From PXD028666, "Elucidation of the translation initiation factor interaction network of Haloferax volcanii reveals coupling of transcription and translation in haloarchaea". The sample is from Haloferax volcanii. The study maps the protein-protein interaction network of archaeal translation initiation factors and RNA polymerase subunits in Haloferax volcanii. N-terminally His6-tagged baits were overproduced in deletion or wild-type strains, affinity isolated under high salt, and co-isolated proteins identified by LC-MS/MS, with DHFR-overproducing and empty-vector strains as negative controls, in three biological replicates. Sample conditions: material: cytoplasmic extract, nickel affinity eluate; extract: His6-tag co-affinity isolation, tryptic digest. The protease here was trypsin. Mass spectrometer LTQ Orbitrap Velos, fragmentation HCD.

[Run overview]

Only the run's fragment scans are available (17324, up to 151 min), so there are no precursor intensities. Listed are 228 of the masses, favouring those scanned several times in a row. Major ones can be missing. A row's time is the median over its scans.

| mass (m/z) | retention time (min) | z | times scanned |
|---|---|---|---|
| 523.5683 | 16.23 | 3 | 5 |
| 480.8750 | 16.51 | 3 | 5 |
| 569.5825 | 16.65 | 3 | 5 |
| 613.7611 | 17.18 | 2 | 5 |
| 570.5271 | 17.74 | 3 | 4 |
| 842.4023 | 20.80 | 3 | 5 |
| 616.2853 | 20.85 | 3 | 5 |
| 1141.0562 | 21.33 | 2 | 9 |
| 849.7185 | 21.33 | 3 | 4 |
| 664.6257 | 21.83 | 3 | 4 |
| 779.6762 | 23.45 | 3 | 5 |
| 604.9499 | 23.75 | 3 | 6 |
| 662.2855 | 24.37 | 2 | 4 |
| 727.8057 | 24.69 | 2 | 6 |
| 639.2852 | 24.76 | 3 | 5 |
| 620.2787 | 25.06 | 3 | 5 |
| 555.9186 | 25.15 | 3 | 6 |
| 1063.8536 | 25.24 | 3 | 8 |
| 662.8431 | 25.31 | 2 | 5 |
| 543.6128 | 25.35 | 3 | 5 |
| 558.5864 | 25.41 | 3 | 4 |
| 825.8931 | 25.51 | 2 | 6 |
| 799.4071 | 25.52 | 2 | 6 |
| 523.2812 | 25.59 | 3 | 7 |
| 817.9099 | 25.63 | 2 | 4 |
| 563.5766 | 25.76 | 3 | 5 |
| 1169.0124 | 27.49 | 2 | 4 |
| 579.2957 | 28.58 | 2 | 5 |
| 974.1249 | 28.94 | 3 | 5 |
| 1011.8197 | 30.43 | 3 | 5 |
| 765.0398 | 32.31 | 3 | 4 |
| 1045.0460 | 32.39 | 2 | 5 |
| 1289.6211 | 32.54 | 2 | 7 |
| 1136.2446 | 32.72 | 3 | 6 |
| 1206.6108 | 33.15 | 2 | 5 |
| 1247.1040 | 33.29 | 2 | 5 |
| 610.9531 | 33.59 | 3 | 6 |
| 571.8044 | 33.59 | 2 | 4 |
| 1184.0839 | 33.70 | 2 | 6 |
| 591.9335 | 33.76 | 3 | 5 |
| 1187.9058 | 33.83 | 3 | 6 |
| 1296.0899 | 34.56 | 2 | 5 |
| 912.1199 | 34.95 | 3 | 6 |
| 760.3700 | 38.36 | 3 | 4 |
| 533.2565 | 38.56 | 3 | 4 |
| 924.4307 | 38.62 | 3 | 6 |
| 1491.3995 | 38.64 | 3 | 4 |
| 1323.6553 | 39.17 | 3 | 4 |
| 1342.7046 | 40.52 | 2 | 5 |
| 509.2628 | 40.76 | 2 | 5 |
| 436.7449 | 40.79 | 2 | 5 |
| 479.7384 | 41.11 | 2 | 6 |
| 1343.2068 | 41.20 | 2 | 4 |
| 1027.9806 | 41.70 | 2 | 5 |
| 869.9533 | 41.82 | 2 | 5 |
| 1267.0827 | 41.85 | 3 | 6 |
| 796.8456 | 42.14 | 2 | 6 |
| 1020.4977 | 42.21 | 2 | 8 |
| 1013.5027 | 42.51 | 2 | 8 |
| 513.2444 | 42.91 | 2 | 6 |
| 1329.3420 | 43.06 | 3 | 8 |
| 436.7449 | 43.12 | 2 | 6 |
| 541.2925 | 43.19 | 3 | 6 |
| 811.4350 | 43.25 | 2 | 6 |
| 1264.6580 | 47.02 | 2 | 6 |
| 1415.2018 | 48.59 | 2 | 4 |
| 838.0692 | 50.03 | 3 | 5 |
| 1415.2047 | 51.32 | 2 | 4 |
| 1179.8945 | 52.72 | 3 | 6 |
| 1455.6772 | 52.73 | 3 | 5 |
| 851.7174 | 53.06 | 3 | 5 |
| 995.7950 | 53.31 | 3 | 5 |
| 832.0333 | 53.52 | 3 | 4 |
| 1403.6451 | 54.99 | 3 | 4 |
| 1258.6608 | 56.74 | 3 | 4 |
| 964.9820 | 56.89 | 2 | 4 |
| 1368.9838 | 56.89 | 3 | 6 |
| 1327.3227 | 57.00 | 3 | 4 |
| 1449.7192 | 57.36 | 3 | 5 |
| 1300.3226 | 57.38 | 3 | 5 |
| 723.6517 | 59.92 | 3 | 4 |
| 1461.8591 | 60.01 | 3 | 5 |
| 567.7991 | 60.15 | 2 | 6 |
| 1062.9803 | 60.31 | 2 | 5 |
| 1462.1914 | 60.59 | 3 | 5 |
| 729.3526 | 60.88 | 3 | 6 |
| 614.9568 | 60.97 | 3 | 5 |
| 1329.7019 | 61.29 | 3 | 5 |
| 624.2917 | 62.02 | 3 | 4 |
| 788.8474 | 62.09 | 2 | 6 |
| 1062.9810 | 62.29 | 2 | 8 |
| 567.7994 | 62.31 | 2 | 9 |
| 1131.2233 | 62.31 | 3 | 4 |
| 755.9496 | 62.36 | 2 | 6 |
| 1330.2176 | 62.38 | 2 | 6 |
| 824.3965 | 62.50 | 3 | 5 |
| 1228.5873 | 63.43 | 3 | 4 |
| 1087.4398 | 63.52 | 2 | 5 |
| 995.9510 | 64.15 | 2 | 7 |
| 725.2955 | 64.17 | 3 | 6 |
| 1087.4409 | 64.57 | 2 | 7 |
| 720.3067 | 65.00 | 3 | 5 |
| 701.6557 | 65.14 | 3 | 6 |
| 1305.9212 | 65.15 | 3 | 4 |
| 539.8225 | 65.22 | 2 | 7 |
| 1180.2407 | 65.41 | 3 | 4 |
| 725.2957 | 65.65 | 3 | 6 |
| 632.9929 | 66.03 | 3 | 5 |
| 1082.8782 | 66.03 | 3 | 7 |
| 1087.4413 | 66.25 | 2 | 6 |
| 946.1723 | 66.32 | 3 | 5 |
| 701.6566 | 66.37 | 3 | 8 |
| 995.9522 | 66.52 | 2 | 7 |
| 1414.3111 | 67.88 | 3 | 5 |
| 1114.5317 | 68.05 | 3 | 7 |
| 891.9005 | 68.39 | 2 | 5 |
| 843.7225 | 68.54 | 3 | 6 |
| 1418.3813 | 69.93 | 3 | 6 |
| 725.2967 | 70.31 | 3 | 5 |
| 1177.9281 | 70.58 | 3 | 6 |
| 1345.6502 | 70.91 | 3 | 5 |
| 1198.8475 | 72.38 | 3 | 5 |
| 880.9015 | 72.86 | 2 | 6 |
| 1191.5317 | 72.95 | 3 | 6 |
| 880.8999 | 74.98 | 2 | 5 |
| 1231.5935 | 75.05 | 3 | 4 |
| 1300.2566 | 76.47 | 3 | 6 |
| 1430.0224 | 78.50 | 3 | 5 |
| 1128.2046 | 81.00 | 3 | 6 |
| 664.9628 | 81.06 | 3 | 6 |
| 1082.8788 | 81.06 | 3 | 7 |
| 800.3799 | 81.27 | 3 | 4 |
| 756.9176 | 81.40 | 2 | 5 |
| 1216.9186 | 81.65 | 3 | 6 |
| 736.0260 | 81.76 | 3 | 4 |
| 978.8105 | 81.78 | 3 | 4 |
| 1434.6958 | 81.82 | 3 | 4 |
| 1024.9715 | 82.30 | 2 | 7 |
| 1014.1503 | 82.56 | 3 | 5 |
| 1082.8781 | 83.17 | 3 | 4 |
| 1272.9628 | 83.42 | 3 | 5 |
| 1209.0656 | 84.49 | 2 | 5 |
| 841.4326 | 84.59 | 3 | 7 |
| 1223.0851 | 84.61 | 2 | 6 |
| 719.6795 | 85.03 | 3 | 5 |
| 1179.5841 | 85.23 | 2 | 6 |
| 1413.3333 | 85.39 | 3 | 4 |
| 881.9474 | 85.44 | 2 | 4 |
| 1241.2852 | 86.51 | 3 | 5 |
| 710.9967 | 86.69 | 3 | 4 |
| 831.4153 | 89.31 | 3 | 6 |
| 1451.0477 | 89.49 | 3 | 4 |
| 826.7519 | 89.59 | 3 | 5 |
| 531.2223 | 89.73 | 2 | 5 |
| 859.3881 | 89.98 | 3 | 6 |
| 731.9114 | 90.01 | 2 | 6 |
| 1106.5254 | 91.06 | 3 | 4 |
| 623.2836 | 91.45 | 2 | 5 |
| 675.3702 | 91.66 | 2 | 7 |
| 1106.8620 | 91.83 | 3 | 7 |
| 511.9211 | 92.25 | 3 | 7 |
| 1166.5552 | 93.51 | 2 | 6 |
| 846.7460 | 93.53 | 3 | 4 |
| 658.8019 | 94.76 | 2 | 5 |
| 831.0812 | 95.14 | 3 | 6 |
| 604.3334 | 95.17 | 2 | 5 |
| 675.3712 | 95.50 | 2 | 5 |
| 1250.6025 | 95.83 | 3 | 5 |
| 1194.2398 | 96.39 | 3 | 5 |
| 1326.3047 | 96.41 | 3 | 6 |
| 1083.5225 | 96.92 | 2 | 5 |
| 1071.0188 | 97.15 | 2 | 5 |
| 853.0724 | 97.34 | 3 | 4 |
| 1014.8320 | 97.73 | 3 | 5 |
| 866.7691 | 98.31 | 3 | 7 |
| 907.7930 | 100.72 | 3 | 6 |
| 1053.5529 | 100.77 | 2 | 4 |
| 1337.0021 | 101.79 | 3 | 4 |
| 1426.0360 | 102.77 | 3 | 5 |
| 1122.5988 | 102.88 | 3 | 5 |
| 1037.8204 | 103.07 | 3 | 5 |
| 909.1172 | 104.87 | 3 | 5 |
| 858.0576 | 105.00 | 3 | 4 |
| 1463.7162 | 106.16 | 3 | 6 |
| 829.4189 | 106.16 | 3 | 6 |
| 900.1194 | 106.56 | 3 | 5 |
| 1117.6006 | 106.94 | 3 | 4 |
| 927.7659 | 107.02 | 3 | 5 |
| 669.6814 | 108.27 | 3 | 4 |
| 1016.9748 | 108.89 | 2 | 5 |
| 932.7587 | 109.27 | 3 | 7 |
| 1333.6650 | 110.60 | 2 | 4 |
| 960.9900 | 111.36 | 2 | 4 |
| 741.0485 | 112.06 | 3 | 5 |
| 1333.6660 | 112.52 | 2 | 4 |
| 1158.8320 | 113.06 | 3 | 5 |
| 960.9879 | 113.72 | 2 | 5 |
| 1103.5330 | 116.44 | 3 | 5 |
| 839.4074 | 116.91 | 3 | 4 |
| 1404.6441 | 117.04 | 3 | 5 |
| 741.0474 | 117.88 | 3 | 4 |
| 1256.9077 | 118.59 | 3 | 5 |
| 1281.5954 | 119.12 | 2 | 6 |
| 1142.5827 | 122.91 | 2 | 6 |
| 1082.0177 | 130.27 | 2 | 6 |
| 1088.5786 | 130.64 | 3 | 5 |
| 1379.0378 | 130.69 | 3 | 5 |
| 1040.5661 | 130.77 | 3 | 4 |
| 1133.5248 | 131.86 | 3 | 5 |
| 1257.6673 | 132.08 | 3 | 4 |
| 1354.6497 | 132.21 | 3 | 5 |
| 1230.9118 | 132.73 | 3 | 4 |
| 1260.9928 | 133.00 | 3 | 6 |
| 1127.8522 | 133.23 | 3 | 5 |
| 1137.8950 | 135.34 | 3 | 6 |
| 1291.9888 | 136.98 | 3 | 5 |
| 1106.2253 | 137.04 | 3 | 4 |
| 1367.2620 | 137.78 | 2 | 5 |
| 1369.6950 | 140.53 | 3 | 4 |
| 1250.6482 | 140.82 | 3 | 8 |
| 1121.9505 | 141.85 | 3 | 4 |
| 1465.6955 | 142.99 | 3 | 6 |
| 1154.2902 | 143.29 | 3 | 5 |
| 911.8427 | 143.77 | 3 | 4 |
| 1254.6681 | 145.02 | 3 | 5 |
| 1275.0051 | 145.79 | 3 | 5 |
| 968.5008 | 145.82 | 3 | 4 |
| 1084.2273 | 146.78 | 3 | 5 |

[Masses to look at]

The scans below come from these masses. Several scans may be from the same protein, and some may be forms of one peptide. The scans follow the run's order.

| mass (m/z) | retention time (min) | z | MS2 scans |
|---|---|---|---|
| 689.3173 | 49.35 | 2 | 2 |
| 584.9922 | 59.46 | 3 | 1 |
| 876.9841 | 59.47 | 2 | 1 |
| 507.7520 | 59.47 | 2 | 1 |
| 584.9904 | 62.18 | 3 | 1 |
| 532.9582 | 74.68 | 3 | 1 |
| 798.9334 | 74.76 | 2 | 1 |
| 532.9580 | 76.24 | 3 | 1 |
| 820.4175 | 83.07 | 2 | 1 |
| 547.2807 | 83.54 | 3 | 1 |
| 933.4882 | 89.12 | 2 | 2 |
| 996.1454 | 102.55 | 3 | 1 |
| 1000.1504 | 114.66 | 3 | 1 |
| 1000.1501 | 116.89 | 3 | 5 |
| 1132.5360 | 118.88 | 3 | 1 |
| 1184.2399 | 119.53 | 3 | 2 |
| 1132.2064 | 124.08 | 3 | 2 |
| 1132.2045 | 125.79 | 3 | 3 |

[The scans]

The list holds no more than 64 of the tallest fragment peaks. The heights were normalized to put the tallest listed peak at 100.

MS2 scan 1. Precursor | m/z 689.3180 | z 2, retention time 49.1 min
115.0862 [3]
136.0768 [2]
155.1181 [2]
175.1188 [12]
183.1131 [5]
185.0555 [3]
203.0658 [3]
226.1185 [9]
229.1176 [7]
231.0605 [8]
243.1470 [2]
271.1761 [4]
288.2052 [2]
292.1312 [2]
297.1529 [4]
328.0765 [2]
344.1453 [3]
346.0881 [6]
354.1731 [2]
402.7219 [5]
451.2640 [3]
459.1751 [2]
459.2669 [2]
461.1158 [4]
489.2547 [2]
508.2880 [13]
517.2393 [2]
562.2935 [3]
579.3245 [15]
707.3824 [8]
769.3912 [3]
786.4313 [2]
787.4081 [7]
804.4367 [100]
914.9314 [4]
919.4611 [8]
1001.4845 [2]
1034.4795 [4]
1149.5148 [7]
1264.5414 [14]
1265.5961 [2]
Peak assignments: 136.0768 (imm(Y)) | 175.1188 (y1) | 203.0658 (internal DD-28) | 226.1185 (internal PQ) | 229.1176 (b2) | 231.0605 (internal DD) | 271.1761 (y2-17) | 288.2052 (y2) | 292.1312 (internal AGY) | 297.1529 (internal PQA) | 344.1453 (b3) | 346.0881 (internal DDD) | 402.7219 (y7^2+) | 451.2640 (y3) | 459.1751 (b4) | 461.1158 (internal DDDD) | 508.2880 (y4) | 517.2393 (internal PQAGY) | 562.2935 (y5-17) | 579.3245 (y5) | 707.3824 (y6) | 787.4081 (y7-17) | 804.4367 (y7) | 919.4611 (y8) | 1149.5148 (y10) | 1264.5414 (y11)
Candidates:
* IDDDDPQAGYLR: 99%

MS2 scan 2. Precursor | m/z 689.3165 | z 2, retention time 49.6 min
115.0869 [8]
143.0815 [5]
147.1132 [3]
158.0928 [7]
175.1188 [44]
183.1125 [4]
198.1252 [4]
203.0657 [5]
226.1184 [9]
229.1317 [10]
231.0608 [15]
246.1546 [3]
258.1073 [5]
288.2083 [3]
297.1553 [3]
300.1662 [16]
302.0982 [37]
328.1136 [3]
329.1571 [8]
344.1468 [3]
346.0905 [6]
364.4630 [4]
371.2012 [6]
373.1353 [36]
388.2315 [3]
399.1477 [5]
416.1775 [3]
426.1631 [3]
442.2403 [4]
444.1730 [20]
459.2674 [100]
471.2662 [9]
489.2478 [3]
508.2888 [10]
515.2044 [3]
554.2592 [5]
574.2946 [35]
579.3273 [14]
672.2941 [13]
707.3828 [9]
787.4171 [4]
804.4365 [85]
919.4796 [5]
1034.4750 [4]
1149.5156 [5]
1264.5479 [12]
The same precursor as scan 1 and at about the same time. Shared peaks include scan 1's y2, y4, y5, y6, y7, y8, y10 and y11.
Peak assignments: 158.0928 (y1-17) | 175.1188 (y1) | 288.2083 (y2) | 297.1553 (internal PQA) | 328.1136 (internal DDP) | 344.1468 (b3) | 346.0905 (internal DDD) | 508.2888 (y4) | 579.3273 (y5) | 707.3828 (y6) | 787.4171 (y7-17) | 804.4365 (y7) | 919.4796 (y8) | 1034.4750 (y9) | 1149.5156 (y10) | 1264.5479 (y11)
Candidates:
* IDDDDPQAGYLR: 99%

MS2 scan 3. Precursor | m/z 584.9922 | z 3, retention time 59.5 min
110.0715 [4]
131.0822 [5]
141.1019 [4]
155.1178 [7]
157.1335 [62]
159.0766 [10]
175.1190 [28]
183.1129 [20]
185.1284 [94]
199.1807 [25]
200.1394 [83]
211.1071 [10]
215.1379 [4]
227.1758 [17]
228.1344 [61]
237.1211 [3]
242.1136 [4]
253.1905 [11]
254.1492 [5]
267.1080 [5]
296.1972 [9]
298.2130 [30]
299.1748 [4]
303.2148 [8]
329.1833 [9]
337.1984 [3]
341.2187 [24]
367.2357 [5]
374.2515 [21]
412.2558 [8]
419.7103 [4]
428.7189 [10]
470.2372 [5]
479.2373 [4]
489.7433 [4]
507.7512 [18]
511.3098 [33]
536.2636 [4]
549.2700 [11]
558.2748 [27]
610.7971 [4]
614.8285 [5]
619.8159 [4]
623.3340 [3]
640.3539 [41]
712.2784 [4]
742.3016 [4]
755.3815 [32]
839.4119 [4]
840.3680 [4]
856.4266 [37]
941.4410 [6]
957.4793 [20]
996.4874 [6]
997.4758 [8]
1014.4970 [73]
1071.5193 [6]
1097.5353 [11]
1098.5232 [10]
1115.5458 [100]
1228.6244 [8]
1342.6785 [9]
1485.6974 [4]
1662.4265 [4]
Peak assignments: 110.0715 (imm(H)) | 131.0822 (internal TG-28) | 157.1335 (a2) | 159.0766 (internal TG) | 175.1190 (y1) | 185.1284 (b2) | 199.1807 (internal LL-28) | 200.1394 (internal AK) | 215.1379 (internal IT) | 227.1758 (internal LL) | 228.1344 (internal LN) | 267.1080 (internal EH) | 298.2130 (b3) | 303.2148 (y2) | 329.1833 (internal NIT) | 337.1984 (internal HAK) | 341.2187 (internal LLN) | 374.2515 (y3) | 412.2558 (internal ALLN) | 419.7103 (y7-18^2+) | 428.7189 (y7^2+) | 470.2372 (y8-18^2+) | 479.2373 (y8^2+) | 507.7512 (y9^2+) | 511.3098 (y4) | 549.2700 (y10-18^2+) | 558.2748 (y10^2+) | 623.3340 (y5-17) | 640.3539 (y5) | 755.3815 (y6) | 839.4119 (y7-17) | 856.4266 (y7) | 957.4793 (y8) | 996.4874 (y9-18) | 997.4758 (y9-17) | 1014.4970 (y9) | 1097.5353 (y10-18) | 1098.5232 (y10-17) | 1115.5458 (y10) | 1228.6244 (y11) | 1342.6785 (y12)
Candidates:
* LALLNITGTTDEHAKR: 99%

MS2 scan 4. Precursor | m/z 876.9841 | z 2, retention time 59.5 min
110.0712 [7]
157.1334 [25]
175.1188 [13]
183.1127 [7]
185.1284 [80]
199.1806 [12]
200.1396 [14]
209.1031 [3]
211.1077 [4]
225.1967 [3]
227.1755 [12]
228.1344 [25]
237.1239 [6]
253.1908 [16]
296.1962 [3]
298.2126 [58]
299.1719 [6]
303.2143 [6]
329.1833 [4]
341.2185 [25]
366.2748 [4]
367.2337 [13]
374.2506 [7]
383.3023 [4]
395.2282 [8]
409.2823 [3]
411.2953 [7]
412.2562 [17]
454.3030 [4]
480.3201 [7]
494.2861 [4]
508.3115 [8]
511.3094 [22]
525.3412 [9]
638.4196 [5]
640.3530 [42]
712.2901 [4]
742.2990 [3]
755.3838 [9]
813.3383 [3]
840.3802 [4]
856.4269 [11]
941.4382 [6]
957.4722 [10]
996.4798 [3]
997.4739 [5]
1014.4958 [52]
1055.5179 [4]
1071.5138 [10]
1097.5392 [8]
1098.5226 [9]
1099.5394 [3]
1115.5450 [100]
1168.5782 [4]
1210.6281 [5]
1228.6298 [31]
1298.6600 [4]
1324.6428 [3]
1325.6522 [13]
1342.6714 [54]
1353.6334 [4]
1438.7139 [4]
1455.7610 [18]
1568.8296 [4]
The same neutral mass as scan 3, at another charge and at about the same time. Shared peaks include that scan's y5, y6, y7, y8, y9, y10, y11 and y12.
Peak assignments: 110.0712 (imm(H)) | 157.1334 (a2) | 175.1188 (y1) | 185.1284 (b2) | 199.1806 (internal LL-28) | 200.1396 (internal AK) | 209.1031 (internal HA) | 227.1755 (internal LL) | 228.1344 (internal LN) | 298.2126 (b3) | 303.2143 (y2) | 329.1833 (internal NIT) | 341.2185 (internal LLN) | 374.2506 (y3) | 383.3023 (a4) | 411.2953 (b4) | 412.2562 (internal ALLN) | 454.3030 (internal LLNI) | 494.2861 (y4-17) | 508.3115 (b5-17) | 511.3094 (y4) | 525.3412 (b5) | 638.4196 (b6) | 640.3530 (y5) | 755.3838 (y6) | 856.4269 (y7) | 957.4722 (y8) | 996.4798 (y9-18) | 997.4739 (y9-17) | 1014.4958 (y9) | 1097.5392 (y10-18) | 1098.5226 (y10-17) | 1115.5450 (y10) | 1210.6281 (y11-18) | 1228.6298 (y11) | 1325.6522 (y12-17) | 1342.6714 (y12) | 1455.7610 (y13) | 1568.8296 (y14)
Candidates:
* LALLNITGTTDEHAKR: 99%

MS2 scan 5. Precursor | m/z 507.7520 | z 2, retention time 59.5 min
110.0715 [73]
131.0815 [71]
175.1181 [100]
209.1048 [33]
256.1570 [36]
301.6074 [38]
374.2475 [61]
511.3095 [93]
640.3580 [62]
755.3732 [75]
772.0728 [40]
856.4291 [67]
Compared with scan 4, the neutral mass is about 738.46 Da lighter. The peaks in common include scan 4's y1, y3, y4, y5, y6 and y7.
Peak assignments: 110.0715 (imm(H)) | 131.0815 (a2) | 175.1181 (y1) | 256.1570 (y4^2+) | 374.2475 (y3) | 511.3095 (y4) | 640.3580 (y5) | 755.3732 (y6) | 856.4291 (y7)
Candidates:
* GTTDEHAKR: 99%

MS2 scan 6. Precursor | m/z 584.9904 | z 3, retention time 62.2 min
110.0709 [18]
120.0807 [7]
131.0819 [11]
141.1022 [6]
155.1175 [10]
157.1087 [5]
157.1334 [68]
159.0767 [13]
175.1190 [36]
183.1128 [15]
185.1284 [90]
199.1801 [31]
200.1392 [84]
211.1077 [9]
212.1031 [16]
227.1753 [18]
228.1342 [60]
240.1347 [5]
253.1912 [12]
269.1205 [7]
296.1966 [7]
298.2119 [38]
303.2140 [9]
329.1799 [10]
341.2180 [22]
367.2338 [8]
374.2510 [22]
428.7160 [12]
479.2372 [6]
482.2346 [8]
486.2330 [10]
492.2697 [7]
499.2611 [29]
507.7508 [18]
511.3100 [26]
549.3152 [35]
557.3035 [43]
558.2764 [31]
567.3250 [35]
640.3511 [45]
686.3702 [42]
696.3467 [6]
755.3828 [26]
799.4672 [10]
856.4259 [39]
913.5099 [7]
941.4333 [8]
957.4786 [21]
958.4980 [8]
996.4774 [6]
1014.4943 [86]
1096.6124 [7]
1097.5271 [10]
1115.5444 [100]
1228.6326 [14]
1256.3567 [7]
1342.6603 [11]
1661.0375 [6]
Same neutral mass as scan 4, in a different charge state, but 3 min later. Shared peaks include scan 4's y5, y6, y7, y8, y9, y10, y11 and y12.
Peak assignments: 110.0709 (imm(H)) | 131.0819 (internal TG-28) | 157.1087 (y1-18) | 157.1334 (a2) | 159.0767 (internal TG) | 175.1190 (y1) | 185.1284 (b2) | 199.1801 (internal LL-28) | 200.1392 (internal AK) | 227.1753 (internal LL) | 228.1342 (internal LN) | 298.2119 (b3) | 303.2140 (y2) | 329.1799 (internal NIT) | 341.2180 (internal LLN) | 374.2510 (y3) | 428.7160 (y7^2+) | 479.2372 (y8^2+) | 507.7508 (y9^2+) | 511.3100 (y4) | 558.2764 (y10^2+) | 640.3511 (y5) | 755.3828 (y6) | 856.4259 (y7) | 957.4786 (y8) | 996.4774 (y9-18) | 1014.4943 (y9) | 1097.5271 (y10-18) | 1115.5444 (y10) | 1228.6326 (y11) | 1342.6603 (y12)
Candidates:
* LALLNITGTTDEHAKR: 99%

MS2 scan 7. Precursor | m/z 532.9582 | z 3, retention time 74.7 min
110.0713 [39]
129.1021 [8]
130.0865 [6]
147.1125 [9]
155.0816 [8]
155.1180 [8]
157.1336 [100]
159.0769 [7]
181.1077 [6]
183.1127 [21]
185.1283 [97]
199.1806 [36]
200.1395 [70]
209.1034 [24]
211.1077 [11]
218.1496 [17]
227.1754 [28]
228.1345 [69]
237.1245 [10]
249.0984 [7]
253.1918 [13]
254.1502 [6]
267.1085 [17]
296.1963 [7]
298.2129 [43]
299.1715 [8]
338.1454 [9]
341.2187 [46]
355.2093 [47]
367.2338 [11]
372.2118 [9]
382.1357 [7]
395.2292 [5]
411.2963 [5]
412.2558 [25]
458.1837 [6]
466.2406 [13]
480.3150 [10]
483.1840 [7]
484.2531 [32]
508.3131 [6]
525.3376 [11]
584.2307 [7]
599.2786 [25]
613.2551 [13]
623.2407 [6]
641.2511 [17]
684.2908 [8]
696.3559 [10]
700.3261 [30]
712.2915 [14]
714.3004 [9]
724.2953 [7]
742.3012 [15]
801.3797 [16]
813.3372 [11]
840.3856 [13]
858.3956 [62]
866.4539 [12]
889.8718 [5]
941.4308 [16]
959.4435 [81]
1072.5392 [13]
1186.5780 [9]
Relative to scan 6, this peptide measures about 156.10 Da lighter. The peaks in common include scan 6's b2 and b3. Shifted by that mass: that scan's y2 to 147.1125 (y1 here), y3 to 218.1496 (y2 here), y4 to 355.2093 (y3 here), y5 to 484.2531 (y4 here), y6 to 599.2786 (y5 here).
Peak assignments: 110.0713 (imm(H)) | 129.1021 (y1-18) | 130.0865 (y1-17) | 147.1125 (y1) | 157.1336 (a2) | 159.0769 (internal TG) | 181.1077 (internal HA-28) | 185.1283 (b2) | 199.1806 (internal LL-28) | 200.1395 (y2-18) | 209.1034 (internal HA) | 218.1496 (y2) | 227.1754 (internal LL) | 228.1345 (internal LN) | 249.0984 (internal EH-18) | 267.1085 (internal EH) | 298.2129 (b3) | 338.1454 (internal EHA) | 341.2187 (internal LLN) | 355.2093 (y3) | 382.1357 (internal DEH) | 411.2963 (b4) | 412.2558 (internal ALLN) | 466.2406 (y4-18) | 483.1840 (internal TDEH) | 484.2531 (y4) | 508.3131 (b5-17) | 525.3376 (b5) | 599.2786 (y5) | 700.3261 (y6) | 801.3797 (y7) | 840.3856 (y8-18) | 858.3956 (y8) | 941.4308 (y9-18) | 959.4435 (y9) | 1186.5780 (y11)
Candidates:
* LALLNITGTTDEHAK: 99%

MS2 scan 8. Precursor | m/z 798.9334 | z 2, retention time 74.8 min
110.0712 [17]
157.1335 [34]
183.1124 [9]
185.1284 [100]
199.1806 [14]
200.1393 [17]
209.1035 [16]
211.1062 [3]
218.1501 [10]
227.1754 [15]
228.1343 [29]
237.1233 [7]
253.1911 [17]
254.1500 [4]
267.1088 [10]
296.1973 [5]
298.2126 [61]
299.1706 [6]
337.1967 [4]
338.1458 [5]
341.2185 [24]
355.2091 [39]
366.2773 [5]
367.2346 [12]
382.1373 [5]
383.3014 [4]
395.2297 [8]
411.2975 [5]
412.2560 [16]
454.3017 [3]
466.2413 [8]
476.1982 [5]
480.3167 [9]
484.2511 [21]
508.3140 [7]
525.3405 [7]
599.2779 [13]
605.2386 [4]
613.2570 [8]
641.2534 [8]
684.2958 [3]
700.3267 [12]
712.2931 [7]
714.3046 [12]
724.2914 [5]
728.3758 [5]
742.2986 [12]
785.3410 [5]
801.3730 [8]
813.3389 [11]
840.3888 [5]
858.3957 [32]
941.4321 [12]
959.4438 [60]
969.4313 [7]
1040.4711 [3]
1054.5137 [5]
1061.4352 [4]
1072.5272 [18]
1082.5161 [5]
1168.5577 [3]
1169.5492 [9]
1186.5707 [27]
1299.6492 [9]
The same neutral mass as scan 7, in a different charge state and at about the same time. The peaks in common include that scan's y3, y4, y5, y6, y7, y8, y9 and y11.
Peak assignments: 110.0712 (imm(H)) | 157.1335 (a2) | 185.1284 (b2) | 199.1806 (internal LL-28) | 200.1393 (y2-18) | 209.1035 (internal HA) | 218.1501 (y2) | 227.1754 (internal LL) | 228.1343 (internal LN) | 267.1088 (internal EH) | 298.2126 (b3) | 337.1967 (y3-18) | 338.1458 (internal EHA) | 341.2185 (internal LLN) | 355.2091 (y3) | 382.1373 (internal DEH) | 383.3014 (a4) | 411.2975 (b4) | 412.2560 (internal ALLN) | 454.3017 (internal LLNI) | 466.2413 (y4-18) | 484.2511 (y4) | 508.3140 (b5-17) | 525.3405 (b5) | 599.2779 (y5) | 700.3267 (y6) | 801.3730 (y7) | 840.3888 (y8-18) | 858.3957 (y8) | 941.4321 (y9-18) | 959.4438 (y9) | 1054.5137 (y10-18) | 1072.5272 (y10) | 1168.5577 (y11-18) | 1169.5492 (y11-17) | 1186.5707 (y11) | 1299.6492 (y12)
Candidates:
* LALLNITGTTDEHAK: 99%

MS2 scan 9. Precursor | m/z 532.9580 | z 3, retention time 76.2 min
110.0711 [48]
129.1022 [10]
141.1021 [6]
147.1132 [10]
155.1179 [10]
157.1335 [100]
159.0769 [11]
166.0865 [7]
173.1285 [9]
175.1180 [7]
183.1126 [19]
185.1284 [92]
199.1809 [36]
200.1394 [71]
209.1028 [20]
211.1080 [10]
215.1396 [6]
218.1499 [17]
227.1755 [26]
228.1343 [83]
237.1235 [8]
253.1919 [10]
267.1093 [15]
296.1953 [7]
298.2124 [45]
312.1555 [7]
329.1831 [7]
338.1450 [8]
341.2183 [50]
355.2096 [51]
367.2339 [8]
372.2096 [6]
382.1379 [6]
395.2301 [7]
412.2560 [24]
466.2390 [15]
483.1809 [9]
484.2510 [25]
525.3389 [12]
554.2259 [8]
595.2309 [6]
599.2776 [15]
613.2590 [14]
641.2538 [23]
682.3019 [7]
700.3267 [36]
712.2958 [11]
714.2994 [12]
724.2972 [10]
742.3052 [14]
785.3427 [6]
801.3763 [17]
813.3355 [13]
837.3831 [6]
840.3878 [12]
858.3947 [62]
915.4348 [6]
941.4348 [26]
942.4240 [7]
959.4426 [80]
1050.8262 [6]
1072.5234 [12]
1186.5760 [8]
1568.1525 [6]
Same neutral mass as scan 8, at another charge. The peaks in common include scan 8's y4, y5, y6, y7, y8, y9, y10 and y11.
Peak assignments: 110.0711 (imm(H)) | 129.1022 (y1-18) | 147.1132 (y1) | 157.1335 (a2) | 159.0769 (internal TG) | 185.1284 (b2) | 199.1809 (internal LL-28) | 200.1394 (y2-18) | 209.1028 (internal HA) | 215.1396 (internal IT) | 218.1499 (y2) | 227.1755 (internal LL) | 228.1343 (internal LN) | 267.1093 (internal EH) | 298.2124 (b3) | 329.1831 (internal NIT) | 338.1450 (internal EHA) | 341.2183 (internal LLN) | 355.2096 (y3) | 382.1379 (internal DEH) | 412.2560 (internal ALLN) | 466.2390 (y4-18) | 483.1809 (internal TDEH) | 484.2510 (y4) | 525.3389 (b5) | 599.2776 (y5) | 700.3267 (y6) | 801.3763 (y7) | 840.3878 (y8-18) | 858.3947 (y8) | 941.4348 (y9-18) | 942.4240 (y9-17) | 959.4426 (y9) | 1072.5234 (y10) | 1186.5760 (y11)
Candidates:
* LALLNITGTTDEHAK: 99%

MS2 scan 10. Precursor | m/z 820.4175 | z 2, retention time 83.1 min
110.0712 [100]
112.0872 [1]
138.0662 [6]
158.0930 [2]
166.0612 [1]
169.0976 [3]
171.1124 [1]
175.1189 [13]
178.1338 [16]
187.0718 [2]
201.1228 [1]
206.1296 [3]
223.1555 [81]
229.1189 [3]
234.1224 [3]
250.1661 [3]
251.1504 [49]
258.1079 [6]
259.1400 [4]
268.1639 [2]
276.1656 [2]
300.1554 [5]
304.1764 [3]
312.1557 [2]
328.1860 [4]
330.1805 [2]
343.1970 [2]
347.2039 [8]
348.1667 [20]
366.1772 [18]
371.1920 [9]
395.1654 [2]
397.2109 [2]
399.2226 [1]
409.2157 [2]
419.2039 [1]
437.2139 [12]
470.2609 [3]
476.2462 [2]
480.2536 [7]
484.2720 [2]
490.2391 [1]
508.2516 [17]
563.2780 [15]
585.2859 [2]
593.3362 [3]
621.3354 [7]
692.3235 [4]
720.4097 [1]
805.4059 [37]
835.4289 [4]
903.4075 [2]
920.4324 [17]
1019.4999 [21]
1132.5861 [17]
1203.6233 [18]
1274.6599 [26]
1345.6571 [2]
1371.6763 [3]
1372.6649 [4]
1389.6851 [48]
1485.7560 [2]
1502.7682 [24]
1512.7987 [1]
Peak assignments: 110.0712 (imm(H)) | 112.0872 (imm(R-17)) | 158.0930 (y1-17) | 175.1189 (y1) | 187.0718 (internal DA) | 201.1228 (internal LD-28) | 223.1555 (a2) | 229.1189 (internal LD) | 251.1504 (b2) | 258.1079 (internal DAA) | 259.1400 (y2-17) | 276.1656 (y2) | 300.1554 (internal LDA) | 328.1860 (internal LVD) | 330.1805 (y3-17) | 347.2039 (y3) | 348.1667 (b3-18) | 366.1772 (b3) | 371.1920 (internal LDAA) | 399.2226 (internal ALVD) | 409.2157 (b8-18^2+) | 419.2039 (b4-18) | 437.2139 (b4) | 476.2462 (y4) | 480.2536 (a5) | 490.2391 (b5-18) | 508.2516 (b5) | 563.2780 (y5) | 593.3362 (a6) | 621.3354 (b6) | 692.3235 (y6) | 720.4097 (b7) | 805.4059 (y7) | 835.4289 (b8) | 903.4075 (y8-17) | 920.4324 (y8) | 1019.4999 (y9) | 1132.5861 (y10) | 1203.6233 (y11) | 1274.6599 (y12) | 1371.6763 (y13-18) | 1372.6649 (y13-17) | 1389.6851 (y13) | 1485.7560 (y14-17) | 1502.7682 (y14)
Candidates:
* HLDAALVDLESEATR: 99%

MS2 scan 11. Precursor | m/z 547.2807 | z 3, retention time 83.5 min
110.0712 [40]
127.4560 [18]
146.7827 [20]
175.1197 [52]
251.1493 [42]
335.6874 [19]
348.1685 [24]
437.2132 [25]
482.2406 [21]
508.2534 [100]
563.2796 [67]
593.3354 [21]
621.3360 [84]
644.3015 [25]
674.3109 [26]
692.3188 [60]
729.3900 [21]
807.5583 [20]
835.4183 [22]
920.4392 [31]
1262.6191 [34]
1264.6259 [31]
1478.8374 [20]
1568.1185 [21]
The same neutral mass as scan 10, at another charge and at about the same time. Shared peaks include scan 10's b4, b5, b6, b8, y1, y5, y6 and y8.
Peak assignments: 110.0712 (imm(H)) | 175.1197 (y1) | 251.1493 (b2) | 348.1685 (b3-18) | 437.2132 (b4) | 508.2534 (b5) | 563.2796 (y5) | 621.3360 (b6) | 674.3109 (y6-18) | 692.3188 (y6) | 835.4183 (b8) | 920.4392 (y8)
Candidates:
* HLDAALVDLESEATR: 99%

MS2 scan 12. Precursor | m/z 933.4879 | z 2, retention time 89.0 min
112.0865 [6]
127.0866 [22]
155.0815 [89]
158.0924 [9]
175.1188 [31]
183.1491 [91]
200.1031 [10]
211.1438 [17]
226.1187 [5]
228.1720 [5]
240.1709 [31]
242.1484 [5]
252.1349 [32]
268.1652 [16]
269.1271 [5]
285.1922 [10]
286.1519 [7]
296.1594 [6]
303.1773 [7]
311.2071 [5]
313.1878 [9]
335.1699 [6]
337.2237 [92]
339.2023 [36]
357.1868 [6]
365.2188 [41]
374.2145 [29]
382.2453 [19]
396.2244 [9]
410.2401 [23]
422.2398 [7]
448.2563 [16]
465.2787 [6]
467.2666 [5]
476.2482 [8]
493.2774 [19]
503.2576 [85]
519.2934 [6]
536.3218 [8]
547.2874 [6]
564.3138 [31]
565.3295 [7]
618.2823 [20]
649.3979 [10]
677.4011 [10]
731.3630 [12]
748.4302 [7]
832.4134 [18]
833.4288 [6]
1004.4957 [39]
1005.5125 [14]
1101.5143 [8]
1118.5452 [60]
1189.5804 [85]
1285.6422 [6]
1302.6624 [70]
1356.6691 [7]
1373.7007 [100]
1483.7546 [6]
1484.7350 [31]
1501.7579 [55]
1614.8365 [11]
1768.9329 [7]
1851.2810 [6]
Peak assignments: 112.0865 (imm(R-17)) | 127.0866 (a2) | 155.0815 (b2) | 158.0924 (y1-17) | 175.1188 (y1) | 183.1491 (internal PI-28) | 200.1031 (internal QA) | 211.1438 (internal PI) | 242.1484 (internal IQ) | 252.1349 (b3) | 268.1652 (internal GPI) | 286.1519 (y2-17) | 303.1773 (y2) | 313.1878 (internal IQA) | 337.2237 (a4) | 339.2023 (internal PIQ) | 357.1868 (y3-17) | 365.2188 (b4) | 374.2145 (y3) | 396.2244 (internal GPIQ) | 410.2401 (internal PIQA) | 465.2787 (a5) | 476.2482 (b5-17) | 493.2774 (b5) | 503.2576 (y4) | 536.3218 (a6) | 547.2874 (b6-17) | 564.3138 (b6) | 618.2823 (y5) | 649.3979 (a7) | 677.4011 (b7) | 731.3630 (y6) | 748.4302 (b8) | 832.4134 (y7) | 1004.4957 (y9) | 1101.5143 (y10-17) | 1118.5452 (y10) | 1189.5804 (y11) | 1285.6422 (y12-17) | 1302.6624 (y12) | 1356.6691 (y13-17) | 1373.7007 (y13) | 1483.7546 (y14-18) | 1484.7350 (y14-17) | 1501.7579 (y14) | 1614.8365 (y15) | 1768.9329 (y17)
Candidates:
* PGPIQALANATTLDEAQR: 99%

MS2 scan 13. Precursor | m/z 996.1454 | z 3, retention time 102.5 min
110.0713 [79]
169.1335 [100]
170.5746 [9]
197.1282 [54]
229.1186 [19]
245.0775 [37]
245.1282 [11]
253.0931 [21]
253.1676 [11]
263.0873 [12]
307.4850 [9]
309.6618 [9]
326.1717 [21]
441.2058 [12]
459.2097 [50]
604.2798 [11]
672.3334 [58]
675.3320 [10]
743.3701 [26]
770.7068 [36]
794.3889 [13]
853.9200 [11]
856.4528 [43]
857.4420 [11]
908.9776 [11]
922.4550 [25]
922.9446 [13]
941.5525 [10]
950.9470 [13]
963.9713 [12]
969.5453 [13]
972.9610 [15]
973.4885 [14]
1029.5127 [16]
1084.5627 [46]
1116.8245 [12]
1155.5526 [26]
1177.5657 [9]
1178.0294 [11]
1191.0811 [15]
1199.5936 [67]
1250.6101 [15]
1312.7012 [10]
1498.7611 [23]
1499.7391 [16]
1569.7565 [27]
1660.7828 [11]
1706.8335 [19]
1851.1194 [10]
Peak assignments: 110.0713 (imm(H)) | 169.1335 (internal PV-28) | 197.1282 (internal PV) | 229.1186 (internal LD) | 245.0775 (y2-18) | 245.1282 (internal FP) | 253.0931 (internal HD) | 253.1676 (b2-17) | 263.0873 (y2) | 326.1717 (internal PVE) | 459.2097 (y4) | 672.3334 (b6) | 743.3701 (b7) | 853.9200 (b16^2+) | 856.4528 (b8) | 922.4550 (b17^2+) | 963.9713 (b18-18^2+) | 969.5453 (b9) | 972.9610 (b18^2+) | 1029.5127 (b19^2+) | 1084.5627 (b10) | 1155.5526 (b21^2+) | 1191.0811 (b22^2+) | 1199.5936 (b11) | 1569.7565 (b15) | 1706.8335 (b16)
Candidates:
* LREGTDALLDDLGEAHHTLHDAFPVED: 99%

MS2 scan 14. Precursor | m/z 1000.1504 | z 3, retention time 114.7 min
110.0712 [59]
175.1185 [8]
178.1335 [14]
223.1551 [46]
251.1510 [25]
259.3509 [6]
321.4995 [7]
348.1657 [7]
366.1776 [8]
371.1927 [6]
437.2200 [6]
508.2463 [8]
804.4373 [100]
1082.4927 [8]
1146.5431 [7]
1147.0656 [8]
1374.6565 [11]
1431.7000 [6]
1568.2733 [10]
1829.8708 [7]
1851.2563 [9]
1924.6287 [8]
Compared with scan 10, the neutral mass is about 1358.61 Da heavier. The peaks in common include that scan's b2, b3, b4, b5 and y1.
Peak assignments: 110.0712 (imm(H)) | 175.1185 (y1) | 223.1551 (a2) | 251.1510 (b2) | 348.1657 (b3-18) | 366.1776 (b3) | 371.1927 (internal LDAA) | 437.2200 (b4) | 508.2463 (b5) | 804.4373 (y7) | 1082.4927 (y19^2+) | 1146.5431 (b21^2+) | 1374.6565 (y25^2+)
Candidates:
* HLDAALVDLESEATRIDDDDPQAGYLR: 90%

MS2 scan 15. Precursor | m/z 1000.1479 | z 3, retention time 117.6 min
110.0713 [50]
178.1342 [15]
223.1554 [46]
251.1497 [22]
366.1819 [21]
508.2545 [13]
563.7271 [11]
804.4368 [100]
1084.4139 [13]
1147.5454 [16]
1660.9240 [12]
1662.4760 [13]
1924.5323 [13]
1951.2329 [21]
Same precursor as scan 14, but 3 min later. The peaks in common include that scan's b2, b3, b5 and y7.
Peak assignments: 110.0713 (imm(H)) | 223.1554 (a2) | 251.1497 (b2) | 366.1819 (b3) | 508.2545 (b5) | 804.4368 (y7)
Candidates:
* HLDAALVDLESEATRIDDDDPQAGYLR: 60%
* other: 40%

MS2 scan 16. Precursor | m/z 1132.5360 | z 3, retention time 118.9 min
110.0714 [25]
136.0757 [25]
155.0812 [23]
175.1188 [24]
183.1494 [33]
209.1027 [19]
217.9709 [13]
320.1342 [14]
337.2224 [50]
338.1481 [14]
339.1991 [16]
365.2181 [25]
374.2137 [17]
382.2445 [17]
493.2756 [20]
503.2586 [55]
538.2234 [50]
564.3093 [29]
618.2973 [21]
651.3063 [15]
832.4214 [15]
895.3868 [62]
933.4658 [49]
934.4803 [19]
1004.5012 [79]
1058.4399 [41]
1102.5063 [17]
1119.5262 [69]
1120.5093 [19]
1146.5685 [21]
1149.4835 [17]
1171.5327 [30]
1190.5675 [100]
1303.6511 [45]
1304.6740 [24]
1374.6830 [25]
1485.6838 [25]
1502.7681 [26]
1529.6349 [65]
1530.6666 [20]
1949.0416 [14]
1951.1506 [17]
Against scan 12, this peptide measures about 1529.62 Da heavier. Shared peaks include that scan's y1, y3, y4, y7 and y9.
Peak assignments: 110.0714 (imm(H)) | 136.0757 (imm(Y)) | 155.0812 (internal PG) | 175.1188 (y1) | 209.1027 (b2) | 320.1342 (b3-18) | 338.1481 (b3) | 365.2181 (internal PGPI) | 374.2137 (y3) | 493.2756 (internal PGPIQ) | 503.2586 (y4) | 538.2234 (b5) | 651.3063 (b6) | 832.4214 (y7) | 895.3868 (b8) | 933.4658 (y8) | 1004.5012 (y9) | 1058.4399 (b9) | 1102.5063 (y10-17) | 1119.5262 (y10) | 1171.5327 (b10) | 1190.5675 (y11) | 1303.6511 (y12) | 1374.6830 (y13) | 1485.6838 (y28-17^2+) | 1502.7681 (y14) | 1529.6349 (b14)
Candidates:
* HAEAELEDYLGDADPGPIQALAN[Deamidated]ATTLDEAQR: 99%

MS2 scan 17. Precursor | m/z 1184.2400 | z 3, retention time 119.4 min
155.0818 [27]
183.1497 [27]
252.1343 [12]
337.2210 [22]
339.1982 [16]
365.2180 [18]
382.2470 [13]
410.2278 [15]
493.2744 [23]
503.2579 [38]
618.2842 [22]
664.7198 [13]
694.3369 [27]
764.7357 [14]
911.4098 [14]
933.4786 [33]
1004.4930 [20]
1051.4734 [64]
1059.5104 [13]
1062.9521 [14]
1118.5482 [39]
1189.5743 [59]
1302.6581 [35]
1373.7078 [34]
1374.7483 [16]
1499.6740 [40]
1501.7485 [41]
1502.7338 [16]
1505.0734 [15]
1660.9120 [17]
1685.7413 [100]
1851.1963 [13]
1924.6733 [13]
Against scan 12, this peptide measures about 1684.74 Da heavier. Shared peaks include that scan's y4, y5, y9, y10, y11, y12, y13 and y14.
Peak assignments: 155.0818 (internal PG) | 252.1343 (y4^2+) | 365.2180 (internal PGPI) | 493.2744 (internal PGPIQ) | 503.2579 (y4) | 618.2842 (y5) | 694.3369 (b6) | 911.4098 (b17-18^2+) | 933.4786 (y8) | 1004.4930 (y9) | 1051.4734 (b9) | 1118.5482 (y10) | 1189.5743 (y11) | 1302.6581 (y12) | 1373.7078 (y13) | 1499.6740 (b13) | 1501.7485 (y14) | 1685.7413 (b15)
Candidates:
* RHAEAELEDYLGDADPGPIQALANATTLDEAQR: 90%

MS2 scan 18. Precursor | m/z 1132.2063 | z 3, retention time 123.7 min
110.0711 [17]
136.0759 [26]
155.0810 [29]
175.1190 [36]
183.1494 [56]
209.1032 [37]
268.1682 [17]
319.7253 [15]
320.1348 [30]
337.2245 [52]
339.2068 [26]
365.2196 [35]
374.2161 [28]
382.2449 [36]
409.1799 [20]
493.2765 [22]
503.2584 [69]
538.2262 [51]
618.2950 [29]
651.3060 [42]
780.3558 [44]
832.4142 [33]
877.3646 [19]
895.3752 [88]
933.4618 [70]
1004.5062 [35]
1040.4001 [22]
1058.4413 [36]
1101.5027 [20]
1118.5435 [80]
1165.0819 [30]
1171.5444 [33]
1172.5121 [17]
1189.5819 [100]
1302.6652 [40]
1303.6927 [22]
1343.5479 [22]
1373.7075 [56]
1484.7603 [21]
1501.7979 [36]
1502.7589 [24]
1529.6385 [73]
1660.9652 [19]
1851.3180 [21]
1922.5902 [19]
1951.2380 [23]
Against scan 16, the neutral mass is about 0.99 Da lighter. The peaks in common include that scan's b10, b14, y1, y3, y4, y7, y8 and y9. Moved by the same mass: scan 16's y10 to 1118.5435, y11 to 1189.5819, y12 to 1302.6652, y13 to 1373.7075.
Peak assignments: 110.0711 (imm(H)) | 136.0759 (imm(Y)) | 155.0810 (internal PG) | 175.1190 (y1) | 209.1032 (b2) | 268.1682 (internal GPI) | 320.1348 (b3-18) | 365.2196 (internal PGPI) | 374.2161 (y3) | 409.1799 (b4) | 493.2765 (internal PGPIQ) | 503.2584 (y4) | 538.2262 (b5) | 651.3060 (b6) | 780.3558 (b7) | 832.4142 (y7) | 877.3646 (b8-18) | 895.3752 (b8) | 933.4618 (y8) | 1004.5062 (y9) | 1058.4413 (b9) | 1101.5027 (y10-17) | 1118.5435 (y10) | 1171.5444 (b10) | 1189.5819 (y11) | 1302.6652 (y12) | 1373.7075 (y13) | 1529.6385 (b14)
Candidates:
* HAEAELEDYLGDADPGPIQALANATTLDEAQR: 99%

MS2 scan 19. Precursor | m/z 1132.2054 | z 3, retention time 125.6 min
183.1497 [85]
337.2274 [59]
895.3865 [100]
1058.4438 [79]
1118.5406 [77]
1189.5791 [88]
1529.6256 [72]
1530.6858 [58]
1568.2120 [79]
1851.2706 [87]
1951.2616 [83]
Same precursor as scan 18, but 2 min later. Recurring here: scan 18's b8, b9, b14, y10 and y11.
Peak assignments: 895.3865 (b8) | 1058.4438 (b9) | 1118.5406 (y10) | 1189.5791 (y11) | 1529.6256 (b14)
Candidates:
* HAEAELEDYLGDADPGPIQALANATTLDEAQR: 60%
* other: 40%

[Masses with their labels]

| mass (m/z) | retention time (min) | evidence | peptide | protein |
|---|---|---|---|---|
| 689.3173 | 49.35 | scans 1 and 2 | IDDDDPQAGYLR | DUF3209 family protein (A0A8T5C829) |
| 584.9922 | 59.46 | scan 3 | LALLNITGTTDEHAKR | DUF3209 family protein (A0A8T5C829) |
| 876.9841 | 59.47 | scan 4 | LALLNITGTTDEHAKR | DUF3209 family protein (A0A8T5C829) |
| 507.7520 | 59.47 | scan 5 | GTTDEHAKR | DUF3209 family protein (A0A8T5C829) |
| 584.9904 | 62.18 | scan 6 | LALLNITGTTDEHAKR | DUF3209 family protein (A0A8T5C829) |
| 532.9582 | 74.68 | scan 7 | LALLNITGTTDEHAK | DUF3209 family protein (A0A8T5C829) |
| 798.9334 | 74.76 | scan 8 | LALLNITGTTDEHAK | DUF3209 family protein (A0A8T5C829) |
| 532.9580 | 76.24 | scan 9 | LALLNITGTTDEHAK | DUF3209 family protein (A0A8T5C829) |
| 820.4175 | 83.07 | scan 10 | HLDAALVDLESEATR | DUF3209 family protein (A0A8T5C829) |
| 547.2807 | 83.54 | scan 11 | HLDAALVDLESEATR | DUF3209 family protein (A0A8T5C829) |
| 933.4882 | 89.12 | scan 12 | PGPIQALANATTLDEAQR | DUF3209 family protein (A0A8T5C829) |
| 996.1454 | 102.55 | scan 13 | LREGTDALLDDLGEAHHTLHDAFPVED | DUF3209 family protein (A0A8T5C829) |
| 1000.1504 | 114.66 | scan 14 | HLDAALVDLESEATRIDDDDPQAGYLR | DUF3209 family protein (A0A8T5C829) |
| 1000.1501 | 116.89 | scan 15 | HLDAALVDLESEATRIDDDDPQAGYLR (uncertain) | DUF3209 family protein (A0A8T5C829), if the peptide is right |
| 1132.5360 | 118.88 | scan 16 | HAEAELEDYLGDADPGPIQALAN[Deamidated]ATTLDEAQR | DUF3209 family protein (A0A8T5C829) |
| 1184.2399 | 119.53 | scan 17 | RHAEAELEDYLGDADPGPIQALANATTLDEAQR | DUF3209 family protein (A0A8T5C829) |
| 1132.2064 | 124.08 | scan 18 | HAEAELEDYLGDADPGPIQALANATTLDEAQR | DUF3209 family protein (A0A8T5C829) |
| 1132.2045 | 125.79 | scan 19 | HAEAELEDYLGDADPGPIQALANATTLDEAQR (uncertain) | DUF3209 family protein (A0A8T5C829), if the peptide is right |

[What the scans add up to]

- Scans 1, 2, 3, 4, 5, 6, 7, 8, 9, 10, 11, 12, 13, 14, 16, 17 and 18: 10 peptides of DUF3209 family protein (GOC85_11635, A0A8T5C829). These scans cover residues 11-85 and 101-127 of its 127 residues. Scans 15 and 19 may belong here too.